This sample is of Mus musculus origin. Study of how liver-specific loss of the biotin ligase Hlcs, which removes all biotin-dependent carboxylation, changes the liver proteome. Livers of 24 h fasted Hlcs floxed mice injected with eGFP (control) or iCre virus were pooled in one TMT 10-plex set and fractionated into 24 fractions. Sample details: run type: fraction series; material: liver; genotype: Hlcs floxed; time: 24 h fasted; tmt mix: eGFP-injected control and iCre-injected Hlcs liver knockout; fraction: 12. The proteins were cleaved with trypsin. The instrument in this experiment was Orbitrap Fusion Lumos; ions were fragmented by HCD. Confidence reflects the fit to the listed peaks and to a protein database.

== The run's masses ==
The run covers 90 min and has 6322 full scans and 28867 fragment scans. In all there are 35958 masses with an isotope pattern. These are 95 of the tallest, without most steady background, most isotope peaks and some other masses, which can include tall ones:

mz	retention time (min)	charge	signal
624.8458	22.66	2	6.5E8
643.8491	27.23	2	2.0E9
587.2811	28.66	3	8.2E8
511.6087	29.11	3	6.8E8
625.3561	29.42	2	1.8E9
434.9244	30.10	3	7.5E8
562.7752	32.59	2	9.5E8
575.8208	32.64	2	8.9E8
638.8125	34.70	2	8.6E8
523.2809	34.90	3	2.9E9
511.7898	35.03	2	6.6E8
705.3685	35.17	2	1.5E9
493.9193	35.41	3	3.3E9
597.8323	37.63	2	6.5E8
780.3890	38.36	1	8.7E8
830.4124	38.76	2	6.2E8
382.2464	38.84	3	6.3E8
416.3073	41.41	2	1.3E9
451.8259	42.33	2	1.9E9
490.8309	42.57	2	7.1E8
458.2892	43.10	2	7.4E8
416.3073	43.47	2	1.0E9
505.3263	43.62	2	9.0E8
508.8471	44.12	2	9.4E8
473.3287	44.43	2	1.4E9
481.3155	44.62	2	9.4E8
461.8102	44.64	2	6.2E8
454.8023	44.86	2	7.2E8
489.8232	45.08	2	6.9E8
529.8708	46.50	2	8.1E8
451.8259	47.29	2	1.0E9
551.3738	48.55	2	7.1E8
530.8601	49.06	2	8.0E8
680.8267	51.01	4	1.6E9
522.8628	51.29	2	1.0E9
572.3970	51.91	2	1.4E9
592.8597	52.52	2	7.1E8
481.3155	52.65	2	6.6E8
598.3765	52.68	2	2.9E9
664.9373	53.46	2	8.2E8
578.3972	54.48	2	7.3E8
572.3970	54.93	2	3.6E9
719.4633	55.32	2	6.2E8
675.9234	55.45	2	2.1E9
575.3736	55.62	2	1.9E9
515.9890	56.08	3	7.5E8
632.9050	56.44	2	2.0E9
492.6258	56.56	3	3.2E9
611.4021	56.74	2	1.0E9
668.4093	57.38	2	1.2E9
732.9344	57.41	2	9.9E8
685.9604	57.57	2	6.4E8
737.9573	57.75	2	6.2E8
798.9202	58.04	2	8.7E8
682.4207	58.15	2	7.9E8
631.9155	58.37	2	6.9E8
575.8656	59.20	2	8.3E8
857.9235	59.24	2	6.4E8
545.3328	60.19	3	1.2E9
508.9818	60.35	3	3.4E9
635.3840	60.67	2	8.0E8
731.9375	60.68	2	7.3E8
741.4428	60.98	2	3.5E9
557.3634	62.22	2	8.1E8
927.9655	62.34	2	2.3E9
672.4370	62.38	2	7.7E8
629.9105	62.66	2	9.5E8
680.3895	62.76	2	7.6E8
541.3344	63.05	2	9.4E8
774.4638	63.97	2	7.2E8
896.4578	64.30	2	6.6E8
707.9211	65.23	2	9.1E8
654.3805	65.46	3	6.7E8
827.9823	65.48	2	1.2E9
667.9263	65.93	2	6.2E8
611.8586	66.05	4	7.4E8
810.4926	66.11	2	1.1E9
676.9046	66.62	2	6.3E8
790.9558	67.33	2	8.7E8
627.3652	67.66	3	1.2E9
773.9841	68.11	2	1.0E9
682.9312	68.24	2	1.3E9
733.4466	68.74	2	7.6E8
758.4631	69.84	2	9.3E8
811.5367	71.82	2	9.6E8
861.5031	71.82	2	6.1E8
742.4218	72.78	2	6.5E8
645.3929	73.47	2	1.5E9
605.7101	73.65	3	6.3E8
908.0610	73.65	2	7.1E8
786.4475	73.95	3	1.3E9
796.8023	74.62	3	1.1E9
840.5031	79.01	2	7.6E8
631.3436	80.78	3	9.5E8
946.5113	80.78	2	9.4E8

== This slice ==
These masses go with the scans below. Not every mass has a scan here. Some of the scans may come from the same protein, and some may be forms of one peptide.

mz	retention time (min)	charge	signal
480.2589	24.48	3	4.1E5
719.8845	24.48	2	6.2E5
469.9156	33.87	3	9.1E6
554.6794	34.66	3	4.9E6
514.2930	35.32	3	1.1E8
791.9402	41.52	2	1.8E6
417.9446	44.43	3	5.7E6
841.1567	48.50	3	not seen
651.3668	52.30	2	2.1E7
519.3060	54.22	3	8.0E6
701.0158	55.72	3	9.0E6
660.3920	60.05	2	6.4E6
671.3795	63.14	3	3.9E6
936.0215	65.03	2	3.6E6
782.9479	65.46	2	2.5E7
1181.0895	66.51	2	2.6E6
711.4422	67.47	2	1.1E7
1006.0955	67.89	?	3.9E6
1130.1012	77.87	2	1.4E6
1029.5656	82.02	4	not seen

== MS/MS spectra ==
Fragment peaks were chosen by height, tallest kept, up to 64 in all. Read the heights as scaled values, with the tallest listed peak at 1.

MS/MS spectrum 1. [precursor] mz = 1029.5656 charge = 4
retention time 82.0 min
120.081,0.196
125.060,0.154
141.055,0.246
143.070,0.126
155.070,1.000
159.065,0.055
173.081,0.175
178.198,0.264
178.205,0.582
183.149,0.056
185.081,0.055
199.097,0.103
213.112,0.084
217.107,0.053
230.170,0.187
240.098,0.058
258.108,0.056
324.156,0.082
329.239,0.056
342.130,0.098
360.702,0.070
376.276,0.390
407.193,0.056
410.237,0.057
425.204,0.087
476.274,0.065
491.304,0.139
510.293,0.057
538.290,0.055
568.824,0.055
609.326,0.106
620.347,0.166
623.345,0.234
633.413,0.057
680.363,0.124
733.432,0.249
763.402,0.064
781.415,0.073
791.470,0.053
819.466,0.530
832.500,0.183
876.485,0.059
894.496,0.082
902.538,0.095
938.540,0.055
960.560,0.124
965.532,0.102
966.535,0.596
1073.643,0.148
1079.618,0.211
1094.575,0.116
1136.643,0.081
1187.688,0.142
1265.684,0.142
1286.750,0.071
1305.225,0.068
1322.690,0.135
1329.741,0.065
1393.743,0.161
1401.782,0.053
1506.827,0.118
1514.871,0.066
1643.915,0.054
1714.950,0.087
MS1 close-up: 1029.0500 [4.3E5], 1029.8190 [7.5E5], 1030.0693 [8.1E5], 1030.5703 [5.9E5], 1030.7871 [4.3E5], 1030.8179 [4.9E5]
Explained peaks: y1 = 376.28; y2 = 491.30; y3 = 620.35; y4 = 733.43; y5 = 832.50; y6 = 960.56; y7 = 1073.64; y8 = 1187.69; y9 = 1286.75; y10 = 1401.78; y11 = 1514.87; y12 = 1643.92; y13 = 1714.95; b1 = 329.24; b2 = 476.27; b3 = 623.35; b5 = 819.47; b6 = 966.54; b7 = 1079.62; b8 = 1136.64; b9 = 1265.68; b10 = 1393.74; b11 = 1506.83; b6-CH4SO = 902.54; b10-CH4SO = 1329.74; a5 = 791.47; a6 = 938.54; int(EQ-H2O) = 240.10; int(EQ) = 258.11; int(PPE) = 324.16; int(PPET) = 425.20; int(PPETL) = 538.29; int(PPETLA) = 609.33; immonium F = 120.08; whole tag = 230.17
Interpretation: [+229.1629]-VM[+15.9949]FPVFLGEQIPPETLAATLAELDVNLQVLEDK[+229.1629] as its M+1 isotope
Confidence in the match: firm
Protein: Glutathione S-transferase theta-1 (Gstt1, Q64471)

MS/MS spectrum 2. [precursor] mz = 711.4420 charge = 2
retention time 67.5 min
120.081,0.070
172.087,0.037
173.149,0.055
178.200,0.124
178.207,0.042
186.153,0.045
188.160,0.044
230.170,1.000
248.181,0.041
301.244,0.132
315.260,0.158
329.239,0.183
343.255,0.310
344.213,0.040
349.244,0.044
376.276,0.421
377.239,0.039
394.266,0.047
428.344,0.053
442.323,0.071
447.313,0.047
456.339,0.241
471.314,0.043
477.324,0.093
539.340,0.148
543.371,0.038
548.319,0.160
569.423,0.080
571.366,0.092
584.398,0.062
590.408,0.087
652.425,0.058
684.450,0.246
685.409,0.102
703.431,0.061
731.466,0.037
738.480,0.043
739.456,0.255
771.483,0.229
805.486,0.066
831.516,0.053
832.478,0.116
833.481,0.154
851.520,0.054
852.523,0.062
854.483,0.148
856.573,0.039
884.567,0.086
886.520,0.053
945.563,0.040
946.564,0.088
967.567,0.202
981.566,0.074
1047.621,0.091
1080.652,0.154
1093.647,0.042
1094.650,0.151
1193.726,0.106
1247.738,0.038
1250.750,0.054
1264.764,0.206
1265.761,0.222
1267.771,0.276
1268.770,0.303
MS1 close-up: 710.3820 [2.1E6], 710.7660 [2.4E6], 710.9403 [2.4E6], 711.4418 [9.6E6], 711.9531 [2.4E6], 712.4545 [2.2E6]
Explained peaks: y1 = 376.28; y2 = 477.32; y3 = 590.41; y5 = 851.52; y7 = 1093.65; b1 = 329.24; b2 = 442.32; b3 = 571.37; b4 = 685.41; b5 = 832.48; b6 = 945.56; a1 = 301.24; a3 = 543.37; immonium F = 120.08; whole tag = 230.17
Interpretation: [+229.1629]-VLENFLTK[+229.1629]
Confidence in the match: firm
Protein: E3 ubiquitin/ISG15 ligase TRIM25 (Trim25, Q61510)

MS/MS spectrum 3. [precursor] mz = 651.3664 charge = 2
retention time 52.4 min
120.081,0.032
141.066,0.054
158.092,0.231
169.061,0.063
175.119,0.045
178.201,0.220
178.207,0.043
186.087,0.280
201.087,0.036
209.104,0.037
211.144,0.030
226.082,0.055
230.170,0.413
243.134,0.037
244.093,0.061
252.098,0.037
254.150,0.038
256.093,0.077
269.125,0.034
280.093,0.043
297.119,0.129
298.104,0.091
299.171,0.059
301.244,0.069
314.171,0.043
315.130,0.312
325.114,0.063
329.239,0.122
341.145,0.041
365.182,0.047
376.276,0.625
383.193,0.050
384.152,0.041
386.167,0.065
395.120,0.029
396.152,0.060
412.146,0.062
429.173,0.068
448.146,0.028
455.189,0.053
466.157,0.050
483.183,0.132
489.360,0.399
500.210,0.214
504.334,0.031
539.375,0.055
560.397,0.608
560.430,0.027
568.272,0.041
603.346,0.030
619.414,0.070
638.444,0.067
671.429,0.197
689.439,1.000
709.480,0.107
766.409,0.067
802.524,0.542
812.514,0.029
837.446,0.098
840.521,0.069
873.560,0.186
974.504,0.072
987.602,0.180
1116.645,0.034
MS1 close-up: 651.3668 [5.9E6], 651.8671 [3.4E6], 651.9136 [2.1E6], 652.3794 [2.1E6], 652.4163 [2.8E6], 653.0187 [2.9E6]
Explained peaks: y1 = 376.28; y2 = 489.36; y3 = 560.40; y4 = 689.44; y5 = 802.52; y6 = 873.56; y7 = 987.60; y8 = 1116.65; b2 = 186.09; b3 = 315.13; b4 = 429.17; b5 = 500.21; y4-H2O = 671.43; b2-NH3 = 169.06; b3-H2O = 297.12; b3-NH3 = 298.10; b4-NH3 = 412.15; b5-NH3 = 483.18; a2 = 158.09; int(AE) = 201.09; int(EN-H2O) = 226.08; int(IE) = 243.13; int(EN) = 244.09; int(NAI) = 299.17; int(AIE) = 314.17; int(AENA) = 386.17; whole tag = 230.17
Interpretation: NAENAIEALK[+229.1629]
Confidence in the match: firm
Protein: Sarcoplasmic/endoplasmic reticulum calcium ATPase 2 (Atp2a2, O55143) (or a close relative)

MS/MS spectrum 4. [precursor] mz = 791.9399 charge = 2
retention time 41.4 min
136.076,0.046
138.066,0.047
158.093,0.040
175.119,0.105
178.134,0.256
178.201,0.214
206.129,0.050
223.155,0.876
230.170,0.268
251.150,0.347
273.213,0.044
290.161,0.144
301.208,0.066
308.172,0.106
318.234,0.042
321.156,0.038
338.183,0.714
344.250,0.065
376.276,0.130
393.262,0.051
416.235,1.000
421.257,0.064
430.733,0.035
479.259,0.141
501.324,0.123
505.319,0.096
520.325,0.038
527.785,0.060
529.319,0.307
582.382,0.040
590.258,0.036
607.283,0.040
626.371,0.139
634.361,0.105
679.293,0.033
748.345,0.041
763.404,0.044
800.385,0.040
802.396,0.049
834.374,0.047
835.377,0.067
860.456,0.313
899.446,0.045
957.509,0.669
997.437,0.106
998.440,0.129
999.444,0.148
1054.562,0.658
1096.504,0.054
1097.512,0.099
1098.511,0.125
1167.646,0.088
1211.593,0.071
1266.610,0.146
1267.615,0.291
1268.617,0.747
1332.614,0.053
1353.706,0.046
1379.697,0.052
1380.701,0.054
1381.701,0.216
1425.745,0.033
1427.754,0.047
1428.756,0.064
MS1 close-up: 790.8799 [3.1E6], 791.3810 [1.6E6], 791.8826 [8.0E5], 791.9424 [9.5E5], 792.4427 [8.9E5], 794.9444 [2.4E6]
Explained peaks: y1 = 376.28; y2 = 505.32; y3 = 634.36; y4 = 763.40; y5 = 860.46; y5²⁺ = 430.73; y6 = 957.51; y6²⁺ = 479.26; y7 = 1054.56; y7²⁺ = 527.79; y8 = 1167.65; b1 = 301.21; b2 = 416.24; b3 = 529.32; b4 = 626.37; a1 = 273.21; a3 = 501.32; int(PPPEEE) = 679.29; whole tag = 230.17
Interpretation: [+229.1629]-ADLPPPEEEK[+229.1629]
Confidence in the match: firm
Protein: Evolutionarily conserved signaling intermediate in Toll pathway, mitochondrial (Ecsit, Q9QZH6)

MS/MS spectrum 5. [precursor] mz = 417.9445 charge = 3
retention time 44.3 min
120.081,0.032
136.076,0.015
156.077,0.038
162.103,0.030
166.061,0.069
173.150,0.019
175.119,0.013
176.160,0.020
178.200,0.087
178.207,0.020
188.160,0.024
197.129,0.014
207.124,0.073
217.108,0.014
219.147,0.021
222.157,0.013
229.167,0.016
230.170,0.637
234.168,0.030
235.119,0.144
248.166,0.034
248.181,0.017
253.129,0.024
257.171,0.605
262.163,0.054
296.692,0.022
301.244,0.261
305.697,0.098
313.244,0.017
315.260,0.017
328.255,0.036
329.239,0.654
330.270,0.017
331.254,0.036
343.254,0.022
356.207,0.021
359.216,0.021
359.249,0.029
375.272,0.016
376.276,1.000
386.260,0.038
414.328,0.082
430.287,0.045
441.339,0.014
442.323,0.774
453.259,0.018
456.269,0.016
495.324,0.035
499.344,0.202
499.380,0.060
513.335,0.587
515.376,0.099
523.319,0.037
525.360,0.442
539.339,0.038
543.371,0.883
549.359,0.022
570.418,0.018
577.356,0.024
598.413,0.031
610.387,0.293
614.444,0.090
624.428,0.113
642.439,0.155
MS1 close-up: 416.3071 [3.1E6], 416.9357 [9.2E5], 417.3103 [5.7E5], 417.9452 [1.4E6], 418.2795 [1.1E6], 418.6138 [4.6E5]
Explained peaks: y1 = 376.28; y2 = 513.34; y2²⁺ = 257.17; y3 = 610.39; y3²⁺ = 305.70; b1 = 329.24; b2 = 442.32; b3 = 543.37; b4 = 642.44; y1-NH3 = 359.25; y2-H2O = 495.32; b3-H2O = 525.36; b4-H2O = 624.43; a1 = 301.24; a2 = 414.33; a3 = 515.38; a4 = 614.44; int(VP) = 197.13; int(PH-CO) = 207.12; int(PH) = 235.12; whole tag = 230.17
Interpretation: [+229.1629]-VITVPHK[+229.1629]
Confidence in the match: firm
Protein: Metaxin-1 (Mtx1, A0A6I8MWZ8)

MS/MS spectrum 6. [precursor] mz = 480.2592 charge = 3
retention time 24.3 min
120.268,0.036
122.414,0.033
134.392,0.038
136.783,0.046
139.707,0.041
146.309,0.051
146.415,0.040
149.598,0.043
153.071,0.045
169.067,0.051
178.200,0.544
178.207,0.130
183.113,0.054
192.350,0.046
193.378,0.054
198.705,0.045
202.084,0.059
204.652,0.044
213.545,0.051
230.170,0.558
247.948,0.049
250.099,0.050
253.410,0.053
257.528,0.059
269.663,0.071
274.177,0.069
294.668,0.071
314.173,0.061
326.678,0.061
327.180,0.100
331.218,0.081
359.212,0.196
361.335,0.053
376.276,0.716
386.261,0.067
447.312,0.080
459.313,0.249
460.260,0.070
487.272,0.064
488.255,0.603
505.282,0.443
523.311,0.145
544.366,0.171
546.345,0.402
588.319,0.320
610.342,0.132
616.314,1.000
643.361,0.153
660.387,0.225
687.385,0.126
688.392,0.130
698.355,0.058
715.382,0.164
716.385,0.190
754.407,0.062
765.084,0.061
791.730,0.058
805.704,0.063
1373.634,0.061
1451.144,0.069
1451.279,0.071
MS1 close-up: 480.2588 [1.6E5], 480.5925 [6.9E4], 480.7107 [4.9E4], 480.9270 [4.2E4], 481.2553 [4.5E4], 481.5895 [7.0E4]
Explained peaks: y1 = 376.28; y2 = 523.31; y3 = 610.34; b1 = 359.21; b2 = 488.26; b3 = 616.31; b4 = 715.38; y2-CH4SO = 459.31; y3-CH4SO = 546.35; y4-CH4SO = 660.39; b4-NH3 = 698.36; a1 = 331.22; a2 = 460.26; a3 = 588.32; a4 = 687.39; whole tag = 230.17
Interpretation: [+229.1629]-EEQVNSM[+15.9949]K[+229.1629]
Confidence in the match: firm
Protein: Kinectin (Ktn1, Q61595)

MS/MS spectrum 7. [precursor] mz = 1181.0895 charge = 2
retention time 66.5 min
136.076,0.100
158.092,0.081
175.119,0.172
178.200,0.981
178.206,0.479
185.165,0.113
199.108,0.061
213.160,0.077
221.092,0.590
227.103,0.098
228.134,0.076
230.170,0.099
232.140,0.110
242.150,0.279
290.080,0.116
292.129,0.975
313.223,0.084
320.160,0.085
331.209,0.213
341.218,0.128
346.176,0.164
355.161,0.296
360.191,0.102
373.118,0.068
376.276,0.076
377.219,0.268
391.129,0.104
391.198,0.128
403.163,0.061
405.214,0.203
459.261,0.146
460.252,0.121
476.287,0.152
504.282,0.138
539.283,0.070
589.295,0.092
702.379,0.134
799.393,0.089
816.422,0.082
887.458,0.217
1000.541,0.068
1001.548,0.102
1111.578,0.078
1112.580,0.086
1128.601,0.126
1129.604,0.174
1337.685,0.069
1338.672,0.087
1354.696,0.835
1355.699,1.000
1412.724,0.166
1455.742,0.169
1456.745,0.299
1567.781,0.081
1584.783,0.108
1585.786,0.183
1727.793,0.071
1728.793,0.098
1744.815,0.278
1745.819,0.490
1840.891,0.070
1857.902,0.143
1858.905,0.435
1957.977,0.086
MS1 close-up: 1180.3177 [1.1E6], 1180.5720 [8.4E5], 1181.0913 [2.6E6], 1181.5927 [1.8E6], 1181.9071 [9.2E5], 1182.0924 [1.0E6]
Explained peaks: y1 = 175.12; y2 = 232.14; y3 = 331.21; y4 = 460.25; y5 = 589.30; y6 = 702.38; y7 = 816.42; y8 = 887.46; y9 = 1000.54; y10 = 1128.60; y12 = 1354.70; y13 = 1455.74; y14 = 1584.78; y15 = 1744.82; y16 = 1857.90; b2 = 221.09; b3 = 292.13; b4 = 405.21; b5 = 504.28; y1-NH3 = 158.09; y7-NH3 = 799.39; y10-NH3 = 1111.58; y15-NH3 = 1727.79; y16-NH3 = 1840.89; a4 = 377.22; a5 = 476.29; int(LV-CO) = 185.17; int(TP) = 199.11; int(LV) = 213.16; int(PE) = 227.10; int(NL) = 228.13; int(QI) = 242.15; int(C[+57.0215]E) = 290.08; int(GALV) = 341.22; int(PEQ) = 355.16; int(C[+57.0215]ET-H2O) = 373.12; int(C[+57.0215]ET) = 391.13; int(IC[+57.0215]E) = 403.16; int(PEQIA) = 539.28; immonium Y = 136.08; y10-NH3 M+1 = 1112.58; y10 M+1 = 1129.60; y12 M+1 = 1355.70; y13 M+1 = 1456.75; y14 M+1 = 1585.79; y15-NH3 M+1 = 1728.79; y15 M+1 = 1745.82
Interpretation: YGALVIC[+57.0215]ETPEQIANLEEVGR
Confidence in the match: firm
Protein: Elongation factor Ts, mitochondrial (Tsfm, Q9CZR8)

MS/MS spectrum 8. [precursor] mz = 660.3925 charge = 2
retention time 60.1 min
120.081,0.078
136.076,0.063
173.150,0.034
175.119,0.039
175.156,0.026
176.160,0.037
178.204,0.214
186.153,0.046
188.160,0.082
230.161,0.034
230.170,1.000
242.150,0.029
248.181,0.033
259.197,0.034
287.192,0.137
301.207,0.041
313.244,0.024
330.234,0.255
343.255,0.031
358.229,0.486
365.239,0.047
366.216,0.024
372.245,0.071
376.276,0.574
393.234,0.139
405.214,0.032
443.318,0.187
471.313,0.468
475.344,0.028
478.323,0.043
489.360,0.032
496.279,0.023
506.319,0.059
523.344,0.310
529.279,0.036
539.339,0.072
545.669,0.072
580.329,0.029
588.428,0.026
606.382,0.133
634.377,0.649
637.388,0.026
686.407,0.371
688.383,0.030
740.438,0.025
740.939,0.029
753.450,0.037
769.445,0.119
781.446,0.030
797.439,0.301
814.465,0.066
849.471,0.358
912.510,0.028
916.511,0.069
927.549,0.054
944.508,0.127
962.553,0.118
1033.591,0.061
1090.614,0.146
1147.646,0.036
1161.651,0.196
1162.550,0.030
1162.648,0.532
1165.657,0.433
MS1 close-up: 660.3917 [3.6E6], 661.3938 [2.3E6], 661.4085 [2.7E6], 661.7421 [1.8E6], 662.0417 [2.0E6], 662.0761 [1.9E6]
Explained peaks: y1 = 376.28; y2 = 523.34; y3 = 686.41; y4 = 849.47; y5 = 962.55; y6 = 1033.59; b1 = 287.19; b2 = 358.23; b3 = 471.31; b4 = 634.38; b5 = 797.44; b6 = 944.51; y2-NH3 = 506.32; a1 = 259.20; a2 = 330.23; a3 = 443.32; a4 = 606.38; a5 = 769.45; a6 = 916.51; immonium F = 120.08; immonium Y = 136.08; whole tag = 230.17
Interpretation: [+229.1629]-GAIYYFK[+229.1629]
Confidence in the match: firm
Protein: Sarcoplasmic/endoplasmic reticulum calcium ATPase 2 (Atp2a2, O55143) (or a close relative)

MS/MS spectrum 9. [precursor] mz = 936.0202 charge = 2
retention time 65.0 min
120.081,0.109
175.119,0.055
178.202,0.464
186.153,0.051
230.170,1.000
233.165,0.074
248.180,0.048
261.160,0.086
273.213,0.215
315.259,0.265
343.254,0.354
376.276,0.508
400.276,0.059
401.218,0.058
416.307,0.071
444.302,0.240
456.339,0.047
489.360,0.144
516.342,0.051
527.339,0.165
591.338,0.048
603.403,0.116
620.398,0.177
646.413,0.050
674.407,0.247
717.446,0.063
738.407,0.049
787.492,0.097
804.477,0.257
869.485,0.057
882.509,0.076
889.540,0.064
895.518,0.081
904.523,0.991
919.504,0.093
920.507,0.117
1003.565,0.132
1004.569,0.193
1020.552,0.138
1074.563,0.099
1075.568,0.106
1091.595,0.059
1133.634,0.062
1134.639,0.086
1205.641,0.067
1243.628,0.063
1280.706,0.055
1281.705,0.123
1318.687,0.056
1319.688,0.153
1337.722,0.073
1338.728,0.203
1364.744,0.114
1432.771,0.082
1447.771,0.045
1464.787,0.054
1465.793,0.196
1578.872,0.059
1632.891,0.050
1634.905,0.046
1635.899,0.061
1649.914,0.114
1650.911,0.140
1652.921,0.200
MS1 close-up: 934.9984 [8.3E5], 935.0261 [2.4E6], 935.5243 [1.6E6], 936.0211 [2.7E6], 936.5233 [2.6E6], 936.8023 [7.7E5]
Explained peaks: y1 = 376.28; y2 = 489.36; y3 = 603.40; y4 = 717.45; y5 = 804.48; y6 = 919.50; y7 = 1020.55; y8 = 1133.63; y9 = 1280.71; b1 = 343.25; b2 = 444.30; b3 = 591.34; b4 = 738.41; y11-CH4SO = 1464.79; b3-CH4SO = 527.34; b4-CH4SO = 674.41; b5-CH4SO = 787.49; b7-CH4SO = 1003.57; b10-CH4SO = 1318.69; a1 = 315.26; a2 = 416.31; immonium F = 120.08; whole tag = 230.17; y8 M+1 = 1134.64
Interpretation: [+229.1629]-LTM[+15.9949]FLTDSNNIK[+229.1629]
Confidence in the match: firm
Protein: Lysine--tRNA ligase (Kars1, Q99MN1)

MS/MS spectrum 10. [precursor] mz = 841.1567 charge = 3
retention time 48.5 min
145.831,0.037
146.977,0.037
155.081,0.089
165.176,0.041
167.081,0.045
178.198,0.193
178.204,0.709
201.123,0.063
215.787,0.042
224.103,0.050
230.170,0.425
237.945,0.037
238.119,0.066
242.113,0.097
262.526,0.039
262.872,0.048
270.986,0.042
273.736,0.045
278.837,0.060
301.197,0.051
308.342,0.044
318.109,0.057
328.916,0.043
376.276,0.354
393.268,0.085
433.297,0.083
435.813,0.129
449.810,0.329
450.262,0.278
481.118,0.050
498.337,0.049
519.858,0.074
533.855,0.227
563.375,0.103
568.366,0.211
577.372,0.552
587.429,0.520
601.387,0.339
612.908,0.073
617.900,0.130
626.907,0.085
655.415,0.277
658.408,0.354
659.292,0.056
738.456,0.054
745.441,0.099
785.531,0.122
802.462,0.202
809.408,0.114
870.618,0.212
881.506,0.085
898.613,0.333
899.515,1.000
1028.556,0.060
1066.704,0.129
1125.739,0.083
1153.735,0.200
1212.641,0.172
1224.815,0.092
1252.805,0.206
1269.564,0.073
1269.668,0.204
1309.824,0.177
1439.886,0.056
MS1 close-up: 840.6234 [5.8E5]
Explained peaks: y1 = 376.28; y3 = 601.39; y3²⁺ = 301.20; y4 = 658.41; y5 = 745.44; y6 = 802.46; y7 = 899.52; y7²⁺ = 450.26; y8 = 1028.56; y10 = 1212.64; y11 = 1269.67; b1 = 587.43; b3 = 785.53; b3²⁺ = 393.27; b4 = 898.61; b4²⁺ = 449.81; b5²⁺ = 498.34; b6 = 1066.70; b6²⁺ = 533.86; b7 = 1153.74; b7²⁺ = 577.37; b8 = 1252.81; b8²⁺ = 626.91; b9 = 1309.82; b9²⁺ = 655.42; y7-H2O = 881.51; b7-H2O²⁺ = 568.37; b8-H2O²⁺ = 617.90; b11-H2O²⁺ = 738.46; a4 = 870.62; a7 = 1125.74; a8 = 1224.82; int(GP) = 155.08; int(GPS-H2O) = 224.10; int(GPS) = 242.11; whole tag = 230.17
Interpretation: [+229.1629]-K[+229.1629]PTLPASVGPSEPGSGPQK[+229.1629]
Confidence in the match: firm
Protein: HCLS1-binding protein 3 (Hs1bp3, Q3TC93)

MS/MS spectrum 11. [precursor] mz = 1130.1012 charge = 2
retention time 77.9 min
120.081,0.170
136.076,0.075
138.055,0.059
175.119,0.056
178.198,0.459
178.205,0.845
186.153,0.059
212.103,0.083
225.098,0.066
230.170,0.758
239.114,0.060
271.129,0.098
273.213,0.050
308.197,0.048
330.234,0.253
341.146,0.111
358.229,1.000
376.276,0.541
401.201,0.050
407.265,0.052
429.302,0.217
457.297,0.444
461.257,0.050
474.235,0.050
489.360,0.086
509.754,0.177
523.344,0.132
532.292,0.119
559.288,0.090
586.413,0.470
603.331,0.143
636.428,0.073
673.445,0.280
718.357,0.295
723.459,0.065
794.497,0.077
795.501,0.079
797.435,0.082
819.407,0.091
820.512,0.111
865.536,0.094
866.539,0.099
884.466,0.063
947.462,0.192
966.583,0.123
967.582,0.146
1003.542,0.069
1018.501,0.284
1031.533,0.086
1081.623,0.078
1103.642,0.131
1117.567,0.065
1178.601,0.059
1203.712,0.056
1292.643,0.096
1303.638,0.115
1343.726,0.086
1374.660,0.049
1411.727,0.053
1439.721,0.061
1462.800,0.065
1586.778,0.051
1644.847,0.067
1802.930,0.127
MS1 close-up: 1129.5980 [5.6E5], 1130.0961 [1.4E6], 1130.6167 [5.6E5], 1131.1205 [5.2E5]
Explained peaks: y1 = 376.28; y2 = 489.36; y3 = 586.41; y4 = 673.45; y5 = 820.51; y6 = 967.58; y7 = 1081.62; y10 = 1462.80; y13 = 1802.93; b1 = 358.23; b2 = 457.30; b5 = 797.44; b6 = 884.47; b7 = 1031.53; b8 = 1178.60; b9 = 1292.64; b10 = 1439.72; b11 = 1586.78; a1 = 330.23; a2 = 429.30; a7 = 1003.54; a10 = 1411.73; int(PN) = 212.10; int(PNE) = 341.15; immonium F = 120.08; whole tag = 230.17
Interpretation: [+229.1629]-QVPNESFFNFFSPLK[+229.1629]
Confidence in the match: good
Protein: Nucleosome assembly protein 1-like 4 (Nap1l4, Q78ZA7)

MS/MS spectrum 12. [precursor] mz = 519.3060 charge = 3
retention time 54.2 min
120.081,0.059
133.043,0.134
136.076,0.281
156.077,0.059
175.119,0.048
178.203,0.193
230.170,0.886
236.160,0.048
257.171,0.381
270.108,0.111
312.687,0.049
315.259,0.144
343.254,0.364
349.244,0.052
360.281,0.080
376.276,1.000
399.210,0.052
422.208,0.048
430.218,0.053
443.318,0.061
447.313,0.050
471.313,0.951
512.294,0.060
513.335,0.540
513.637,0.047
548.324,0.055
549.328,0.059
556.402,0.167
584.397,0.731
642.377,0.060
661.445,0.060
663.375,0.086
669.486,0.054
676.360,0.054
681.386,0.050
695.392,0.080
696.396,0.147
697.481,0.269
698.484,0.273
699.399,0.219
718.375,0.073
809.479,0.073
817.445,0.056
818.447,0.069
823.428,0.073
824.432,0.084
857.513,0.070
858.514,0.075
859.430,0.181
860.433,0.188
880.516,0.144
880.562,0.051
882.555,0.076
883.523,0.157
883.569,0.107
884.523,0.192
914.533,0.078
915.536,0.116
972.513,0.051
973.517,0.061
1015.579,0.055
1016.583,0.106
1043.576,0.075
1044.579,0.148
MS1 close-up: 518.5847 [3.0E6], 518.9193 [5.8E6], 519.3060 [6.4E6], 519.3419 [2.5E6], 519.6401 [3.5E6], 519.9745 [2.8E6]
Explained peaks: y1 = 376.28; y2 = 513.34; y2²⁺ = 257.17; y3 = 642.38; y4 = 699.40; y5 = 859.43; y5²⁺ = 430.22; y6 = 972.51; b1 = 343.25; b2 = 471.31; b3 = 584.40; b4 = 697.48; b5 = 857.51; b6 = 914.53; b7 = 1043.58; y3-H2O²⁺ = 312.69; y4-H2O = 681.39; a1 = 315.26; a2 = 443.32; a3 = 556.40; a4 = 669.49; a7 = 1015.58; immonium C(cam) = 133.04; whole tag = 230.17; b5 M+1 = 858.51; y5 M+1 = 860.43; y6 M+1 = 973.52
Interpretation: [+229.1629]-LQLLC[+57.0215]GEHK[+229.1629]
Confidence in the match: firm
Protein: Metaxin-1 (Mtx1, A0A6I8MWZ8)

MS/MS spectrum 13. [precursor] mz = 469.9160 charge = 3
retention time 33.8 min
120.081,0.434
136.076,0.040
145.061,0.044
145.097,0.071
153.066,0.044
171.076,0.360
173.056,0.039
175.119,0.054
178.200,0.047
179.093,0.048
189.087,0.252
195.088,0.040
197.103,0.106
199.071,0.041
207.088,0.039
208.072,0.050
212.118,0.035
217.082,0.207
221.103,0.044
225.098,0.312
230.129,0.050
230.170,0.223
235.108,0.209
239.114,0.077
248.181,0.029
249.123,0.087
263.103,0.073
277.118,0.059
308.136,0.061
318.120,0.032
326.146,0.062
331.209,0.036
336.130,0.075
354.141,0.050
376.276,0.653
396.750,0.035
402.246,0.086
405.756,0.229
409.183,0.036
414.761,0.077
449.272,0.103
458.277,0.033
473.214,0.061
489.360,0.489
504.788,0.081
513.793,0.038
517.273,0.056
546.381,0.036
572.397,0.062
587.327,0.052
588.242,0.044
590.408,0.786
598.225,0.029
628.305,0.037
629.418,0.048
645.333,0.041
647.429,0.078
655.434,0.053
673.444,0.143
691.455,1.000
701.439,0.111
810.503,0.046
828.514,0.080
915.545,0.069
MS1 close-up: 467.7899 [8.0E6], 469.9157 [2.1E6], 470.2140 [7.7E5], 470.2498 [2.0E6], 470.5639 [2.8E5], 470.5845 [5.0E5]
Explained peaks: y1 = 376.28; y2 = 489.36; y3 = 590.41; y4 = 691.46; y5 = 828.51; y5²⁺ = 414.76; y6 = 915.55; y6²⁺ = 458.28; b2 = 217.08; y3-H2O = 572.40; y4-H2O = 673.44; y5-H2O = 810.50; y5-H2O²⁺ = 405.76; y6-H2O²⁺ = 449.27; y7-H2O²⁺ = 513.79; y8-H2O²⁺ = 587.33; y9-NH3²⁺ = 645.33; b2-H2O = 199.07; a2 = 189.09; int(SH-CO) = 197.10; int(SH-H2O) = 207.09; int(HT-H2O) = 221.10; int(SH) = 225.10; int(DF-CO) = 235.11; int(HT) = 239.11; int(FE-CO) = 249.12; int(DF) = 263.10; int(FE) = 277.12; int(SHT-H2O) = 308.14; int(SHT) = 326.15; int(ESH-H2O) = 336.13; int(ESH) = 354.14; immonium F = 120.08; whole tag = 230.17
Interpretation: TDFESHTTLK[+229.1629]
Confidence in the match: firm
Protein: C4b-binding protein (C4bpa, P08607)

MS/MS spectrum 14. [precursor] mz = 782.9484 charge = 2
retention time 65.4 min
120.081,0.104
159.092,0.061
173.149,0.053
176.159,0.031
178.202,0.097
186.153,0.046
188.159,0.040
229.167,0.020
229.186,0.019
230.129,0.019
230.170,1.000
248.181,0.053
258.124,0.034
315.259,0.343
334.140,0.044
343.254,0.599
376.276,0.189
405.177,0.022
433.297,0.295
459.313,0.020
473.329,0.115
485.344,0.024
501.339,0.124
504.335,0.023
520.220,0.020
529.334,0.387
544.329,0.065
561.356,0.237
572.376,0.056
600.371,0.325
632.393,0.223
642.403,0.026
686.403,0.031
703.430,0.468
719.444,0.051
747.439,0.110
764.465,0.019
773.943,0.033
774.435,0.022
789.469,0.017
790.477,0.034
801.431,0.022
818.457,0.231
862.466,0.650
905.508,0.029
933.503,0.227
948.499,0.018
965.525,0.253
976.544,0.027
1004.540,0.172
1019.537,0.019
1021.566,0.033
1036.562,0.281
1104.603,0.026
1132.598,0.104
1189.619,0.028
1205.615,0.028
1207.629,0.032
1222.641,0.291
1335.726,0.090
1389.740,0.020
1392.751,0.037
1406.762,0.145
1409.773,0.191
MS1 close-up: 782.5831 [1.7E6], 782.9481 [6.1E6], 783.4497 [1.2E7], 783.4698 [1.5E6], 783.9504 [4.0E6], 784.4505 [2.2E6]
Explained peaks: y1 = 376.28; y2 = 433.30; y3 = 561.36; y4 = 632.39; y5 = 703.43; y6 = 818.46; y7 = 965.53; y8 = 1036.56; y9 = 1222.64; b1 = 343.25; b2 = 529.33; b3 = 600.37; b4 = 747.44; b5 = 862.47; b6 = 933.50; b7 = 1004.54; b8 = 1132.60; b9 = 1189.62; y3-NH3 = 544.33; y5-NH3 = 686.40; y6-NH3 = 801.43; y7-NH3 = 948.50; y8-NH3 = 1019.54; y9-NH3 = 1205.62; a1 = 315.26; a2 = 501.34; a3 = 572.38; a4 = 719.44; a6 = 905.51; a7 = 976.54; a8 = 1104.60; parent-H2O²⁺ = 773.94; parent-NH3²⁺ = 774.44; int(WA-CO) = 230.13; int(WA) = 258.12; int(AFD) = 334.14; int(AFDA) = 405.18; int(WAFD) = 520.22; immonium F = 120.08; immonium W = 159.09; whole tag = 230.17
Interpretation: [+229.1629]-LWAFDAAQGK[+229.1629]
Confidence in the match: firm
Protein: Protein AMBP (Ambp, Q07456)

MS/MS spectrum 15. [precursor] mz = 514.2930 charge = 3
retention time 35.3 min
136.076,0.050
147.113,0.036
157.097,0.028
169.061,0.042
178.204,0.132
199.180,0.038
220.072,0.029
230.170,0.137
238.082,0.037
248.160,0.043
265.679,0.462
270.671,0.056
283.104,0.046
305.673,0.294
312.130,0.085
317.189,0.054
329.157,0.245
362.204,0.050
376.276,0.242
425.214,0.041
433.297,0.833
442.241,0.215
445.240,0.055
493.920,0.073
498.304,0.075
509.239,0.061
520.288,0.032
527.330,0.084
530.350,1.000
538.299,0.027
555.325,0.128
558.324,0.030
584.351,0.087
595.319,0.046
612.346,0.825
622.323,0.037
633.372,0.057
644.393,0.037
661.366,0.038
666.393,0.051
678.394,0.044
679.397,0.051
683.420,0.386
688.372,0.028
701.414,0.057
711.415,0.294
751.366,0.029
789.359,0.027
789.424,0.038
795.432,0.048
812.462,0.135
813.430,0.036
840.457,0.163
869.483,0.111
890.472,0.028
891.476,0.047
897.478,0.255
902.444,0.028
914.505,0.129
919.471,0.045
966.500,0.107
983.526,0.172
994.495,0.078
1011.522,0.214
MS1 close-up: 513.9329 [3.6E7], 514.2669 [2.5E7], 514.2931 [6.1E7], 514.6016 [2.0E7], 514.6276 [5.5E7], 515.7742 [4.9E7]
Explained peaks: y1 = 376.28; y2 = 433.30; y3 = 530.35; y3²⁺ = 265.68; y4 = 644.39; y5 = 701.41; b3 = 329.16; b4 = 442.24; b5 = 555.33; b6 = 612.35; b7 = 711.42; b8 = 840.46; b9 = 897.48; b10 = 1011.52; y6-NH3 = 813.43; b3-NH3 = 312.13; b4-NH3 = 425.21; b5-NH3 = 538.30; b6-NH3 = 595.32; b10-NH3 = 994.50; a5 = 527.33; a6 = 584.35; a7 = 683.42; a8 = 812.46; a9 = 869.48; a10 = 983.53; int(GV) = 157.10; whole tag = 230.17
Interpretation: RGDIIGVEGNPGK[+229.1629]
Confidence in the match: firm
Protein: Lysine--tRNA ligase (Kars1, Q99MN1)

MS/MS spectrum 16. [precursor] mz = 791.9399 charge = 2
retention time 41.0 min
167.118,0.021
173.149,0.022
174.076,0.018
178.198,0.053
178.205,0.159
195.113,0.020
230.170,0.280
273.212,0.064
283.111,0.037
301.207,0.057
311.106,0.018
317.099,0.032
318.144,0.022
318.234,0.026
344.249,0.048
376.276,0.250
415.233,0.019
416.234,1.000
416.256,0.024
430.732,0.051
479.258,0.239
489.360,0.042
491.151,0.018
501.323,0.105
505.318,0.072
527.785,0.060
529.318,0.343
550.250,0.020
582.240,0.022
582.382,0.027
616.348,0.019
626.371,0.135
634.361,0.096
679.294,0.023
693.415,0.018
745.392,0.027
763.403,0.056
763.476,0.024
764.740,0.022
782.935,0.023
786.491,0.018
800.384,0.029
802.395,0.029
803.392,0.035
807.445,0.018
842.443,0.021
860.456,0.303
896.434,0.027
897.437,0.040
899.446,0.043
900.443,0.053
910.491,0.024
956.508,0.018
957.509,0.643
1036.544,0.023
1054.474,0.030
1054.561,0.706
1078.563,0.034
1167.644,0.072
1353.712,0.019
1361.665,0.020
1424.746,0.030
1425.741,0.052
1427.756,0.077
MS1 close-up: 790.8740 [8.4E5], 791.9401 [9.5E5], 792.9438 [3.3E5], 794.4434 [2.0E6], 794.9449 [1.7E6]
The same precursor as scan 4 and at about the same time. Shared peaks include that scan's y4, y5, y5²⁺, y6, y6²⁺, y7, y7²⁺ and y8.
Explained peaks: y1 = 376.28; y2 = 505.32; y3 = 634.36; y4 = 763.40; y5 = 860.46; y5²⁺ = 430.73; y6 = 957.51; y6²⁺ = 479.26; y7 = 1054.56; y7²⁺ = 527.79; y8 = 1167.64; b1 = 301.21; b2 = 416.23; b3 = 529.32; b4 = 626.37; b8 = 1078.56; y3-H2O = 616.35; y4-H2O = 745.39; y5-H2O = 842.44; y7-H2O = 1036.54; a1 = 273.21; a3 = 501.32; parent-H2O²⁺ = 782.94; int(PP-CO) = 167.12; int(PP) = 195.11; int(PPPEE) = 550.25; int(PPEEE) = 582.24; int(PPPEEE) = 679.29; whole tag = 230.17
Interpretation: [+229.1629]-ADLPPPEEEK[+229.1629]
Confidence in the match: firm
Protein: Evolutionarily conserved signaling intermediate in Toll pathway, mitochondrial (Ecsit, Q9QZH6)

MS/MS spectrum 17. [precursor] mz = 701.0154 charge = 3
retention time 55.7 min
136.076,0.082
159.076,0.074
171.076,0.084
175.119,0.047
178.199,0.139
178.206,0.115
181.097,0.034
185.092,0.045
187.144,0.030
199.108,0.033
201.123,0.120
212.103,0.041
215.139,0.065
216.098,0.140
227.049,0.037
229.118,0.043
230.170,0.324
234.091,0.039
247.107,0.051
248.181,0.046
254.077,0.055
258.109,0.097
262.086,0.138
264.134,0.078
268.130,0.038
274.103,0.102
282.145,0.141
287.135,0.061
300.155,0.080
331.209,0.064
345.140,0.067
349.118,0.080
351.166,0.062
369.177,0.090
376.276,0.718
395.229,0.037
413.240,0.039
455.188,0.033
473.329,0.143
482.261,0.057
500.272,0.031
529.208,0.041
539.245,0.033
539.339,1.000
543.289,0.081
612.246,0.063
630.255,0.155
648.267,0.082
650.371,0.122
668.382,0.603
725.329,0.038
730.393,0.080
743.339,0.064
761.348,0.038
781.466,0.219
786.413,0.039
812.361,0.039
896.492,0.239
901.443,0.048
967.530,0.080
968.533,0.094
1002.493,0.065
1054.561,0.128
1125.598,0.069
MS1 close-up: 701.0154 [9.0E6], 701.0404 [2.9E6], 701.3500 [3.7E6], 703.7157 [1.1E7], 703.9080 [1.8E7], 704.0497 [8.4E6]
Explained peaks: y1 = 376.28; y2 = 539.34; y3 = 668.38; y4 = 781.47; y5 = 896.49; y6 = 967.53; y7 = 1054.56; y8 = 1125.60; b2 = 262.09; b3 = 349.12; b6 = 648.27; b7 = 761.35; y3-H2O = 650.37; b5-H2O = 529.21; b6-H2O = 630.26; b7-H2O = 743.34; a2 = 234.09; int(AS) = 159.08; int(PT-H2O) = 181.10; int(SP) = 185.09; int(TL-CO) = 187.14; int(PT) = 199.11; int(LS) = 201.12; int(TL) = 215.14; int(SQ) = 216.10; int(DL) = 229.12; int(SAD) = 274.10; int(PTT-H2O) = 282.15; int(SQA) = 287.14; int(PTT) = 300.16; int(ASAD) = 345.14; int(PTTL) = 413.24; int(PTTLS) = 500.27; immonium Y = 136.08; whole tag = 230.17; y6 M+1 = 968.53
Interpretation: TC[+57.0215]SPTTLSQASADLEYK[+229.1629]
Confidence in the match: firm
Protein: E3 ubiquitin/ISG15 ligase TRIM25 (Trim25, Q61510)

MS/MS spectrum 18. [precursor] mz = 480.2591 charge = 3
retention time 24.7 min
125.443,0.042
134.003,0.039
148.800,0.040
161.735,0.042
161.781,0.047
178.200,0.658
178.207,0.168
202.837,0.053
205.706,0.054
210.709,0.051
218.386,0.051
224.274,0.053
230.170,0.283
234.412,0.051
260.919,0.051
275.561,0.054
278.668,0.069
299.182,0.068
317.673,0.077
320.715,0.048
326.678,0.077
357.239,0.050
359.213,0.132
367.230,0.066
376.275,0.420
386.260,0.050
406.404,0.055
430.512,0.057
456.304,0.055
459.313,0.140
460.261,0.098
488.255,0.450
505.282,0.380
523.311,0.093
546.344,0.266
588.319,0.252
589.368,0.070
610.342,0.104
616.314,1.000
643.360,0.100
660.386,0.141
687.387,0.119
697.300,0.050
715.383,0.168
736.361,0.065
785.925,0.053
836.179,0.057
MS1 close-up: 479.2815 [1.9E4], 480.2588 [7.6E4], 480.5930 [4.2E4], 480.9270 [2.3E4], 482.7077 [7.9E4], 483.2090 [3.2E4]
The same precursor as scan 6 and at about the same time. The peaks in common include that scan's b1, b2, b3, b4, y1, y2 and y3.
Explained peaks: y1 = 376.28; y2 = 523.31; y3 = 610.34; b1 = 359.21; b2 = 488.26; b3 = 616.31; b4 = 715.38; y2-CH4SO = 459.31; y3-CH4SO = 546.34; y4-CH4SO = 660.39; a2 = 460.26; a3 = 588.32; a4 = 687.39; whole tag = 230.17
Interpretation: [+229.1629]-EEQVNSM[+15.9949]K[+229.1629]
Confidence in the match: firm
Protein: Kinectin (Ktn1, Q61595)

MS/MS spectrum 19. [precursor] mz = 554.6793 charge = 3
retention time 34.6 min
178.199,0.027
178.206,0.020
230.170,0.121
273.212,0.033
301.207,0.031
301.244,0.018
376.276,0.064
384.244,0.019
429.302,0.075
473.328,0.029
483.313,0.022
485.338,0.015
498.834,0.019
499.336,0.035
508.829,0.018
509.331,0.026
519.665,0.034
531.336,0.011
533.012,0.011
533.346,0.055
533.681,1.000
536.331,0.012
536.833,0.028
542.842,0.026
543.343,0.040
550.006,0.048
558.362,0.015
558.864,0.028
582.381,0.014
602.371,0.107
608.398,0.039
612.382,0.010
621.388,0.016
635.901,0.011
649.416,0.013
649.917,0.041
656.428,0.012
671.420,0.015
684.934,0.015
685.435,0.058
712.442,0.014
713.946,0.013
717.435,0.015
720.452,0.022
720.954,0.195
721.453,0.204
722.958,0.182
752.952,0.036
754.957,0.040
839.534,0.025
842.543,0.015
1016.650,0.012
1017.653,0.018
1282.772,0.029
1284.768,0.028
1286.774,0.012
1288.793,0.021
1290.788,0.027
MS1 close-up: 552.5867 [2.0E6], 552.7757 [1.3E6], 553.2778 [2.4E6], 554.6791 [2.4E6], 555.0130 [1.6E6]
Explained peaks: y1 = 376.28; y3 = 602.37; y5 = 1016.65; y5²⁺ = 508.83; y6²⁺ = 558.36; b1 = 301.21; b2-CH4SO = 384.24; b3-CH4SO = 483.31; b4-CH4SO = 582.38; a1 = 273.21; parent-CH4SO³⁺ = 533.35; whole tag = 230.17
Interpretation: [+229.1629]-AM[+15.9949]VVGK[+229.1629]PEK[+229.1629]
Confidence in the match: good
Protein: Haloacid dehalogenase-like hydrolase domain-containing protein 2 (Hdhd2, Q3UGR5)

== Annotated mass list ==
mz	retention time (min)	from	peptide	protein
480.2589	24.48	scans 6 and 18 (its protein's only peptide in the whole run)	[+229.1629]-EEQVNSM[+15.9949]K[+229.1629]	Ktn1 (rests on one peptide)
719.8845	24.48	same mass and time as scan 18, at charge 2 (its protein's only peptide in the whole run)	[+229.1629]-EEQVNSM[+15.9949]K[+229.1629]	Ktn1 (rests on one peptide)
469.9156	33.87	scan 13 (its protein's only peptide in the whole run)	TDFESHTTLK[+229.1629]	C4bpa (rests on one peptide)
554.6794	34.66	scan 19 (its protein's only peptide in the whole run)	[+229.1629]-AM[+15.9949]VVGK[+229.1629]PEK[+229.1629]	Hdhd2 (rests on one peptide)
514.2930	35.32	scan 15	RGDIIGVEGNPGK[+229.1629]	Kars1
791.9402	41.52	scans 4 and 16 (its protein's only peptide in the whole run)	[+229.1629]-ADLPPPEEEK[+229.1629]	Ecsit (rests on one peptide)
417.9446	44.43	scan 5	[+229.1629]-VITVPHK[+229.1629]	Mtx1
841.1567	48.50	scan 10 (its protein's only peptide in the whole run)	[+229.1629]-K[+229.1629]PTLPASVGPSEPGSGPQK[+229.1629]	Hs1bp3 (rests on one peptide)
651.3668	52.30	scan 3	NAENAIEALK[+229.1629]	Atp2a2 (or a close relative)
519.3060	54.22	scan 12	[+229.1629]-LQLLC[+57.0215]GEHK[+229.1629]	Mtx1
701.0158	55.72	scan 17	TC[+57.0215]SPTTLSQASADLEYK[+229.1629]	Trim25
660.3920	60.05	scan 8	[+229.1629]-GAIYYFK[+229.1629]	Atp2a2 (or a close relative)
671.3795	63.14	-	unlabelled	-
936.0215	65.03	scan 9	[+229.1629]-LTM[+15.9949]FLTDSNNIK[+229.1629]	Kars1
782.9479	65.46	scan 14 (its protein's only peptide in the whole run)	[+229.1629]-LWAFDAAQGK[+229.1629]	Ambp (rests on one peptide)
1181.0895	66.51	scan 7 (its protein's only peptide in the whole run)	YGALVIC[+57.0215]ETPEQIANLEEVGR	Tsfm (rests on one peptide)
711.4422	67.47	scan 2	[+229.1629]-VLENFLTK[+229.1629]	Trim25
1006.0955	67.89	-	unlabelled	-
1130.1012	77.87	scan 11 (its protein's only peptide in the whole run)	[+229.1629]-QVPNESFFNFFSPLK[+229.1629]	Nap1l4 (rests on one peptide)
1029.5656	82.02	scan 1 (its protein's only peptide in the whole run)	[+229.1629]-VM[+15.9949]FPVFLGEQIPPETLAATLAELDVNLQVLEDK[+229.1629] as its M+1 isotope	Gstt1 (rests on one peptide)

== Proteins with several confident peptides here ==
- Scans 2 and 17: 2 peptides of E3 ubiquitin/ISG15 ligase TRIM25 (Trim25, Q61510). These scans cover residues 184-200 and 445-452 of its 634 residues.
- Scans 3 and 8: 2 peptides of Sarcoplasmic/endoplasmic reticulum calcium ATPase 2 (Atp2a2, O55143). These scans cover residues 111-120 and 291-297 of its 1044 residues. Each could also come from a close relative.
- Scans 5 and 12: 2 peptides of Metaxin-1 (Mtx1, A0A6I8MWZ8). These scans cover residues 207-213 and 295-303 of its 461 residues.
- Scans 9 and 15: 2 peptides of Lysine--tRNA ligase (Kars1, Q99MN1). These scans cover residues 176-188 and 552-563 of its 595 residues.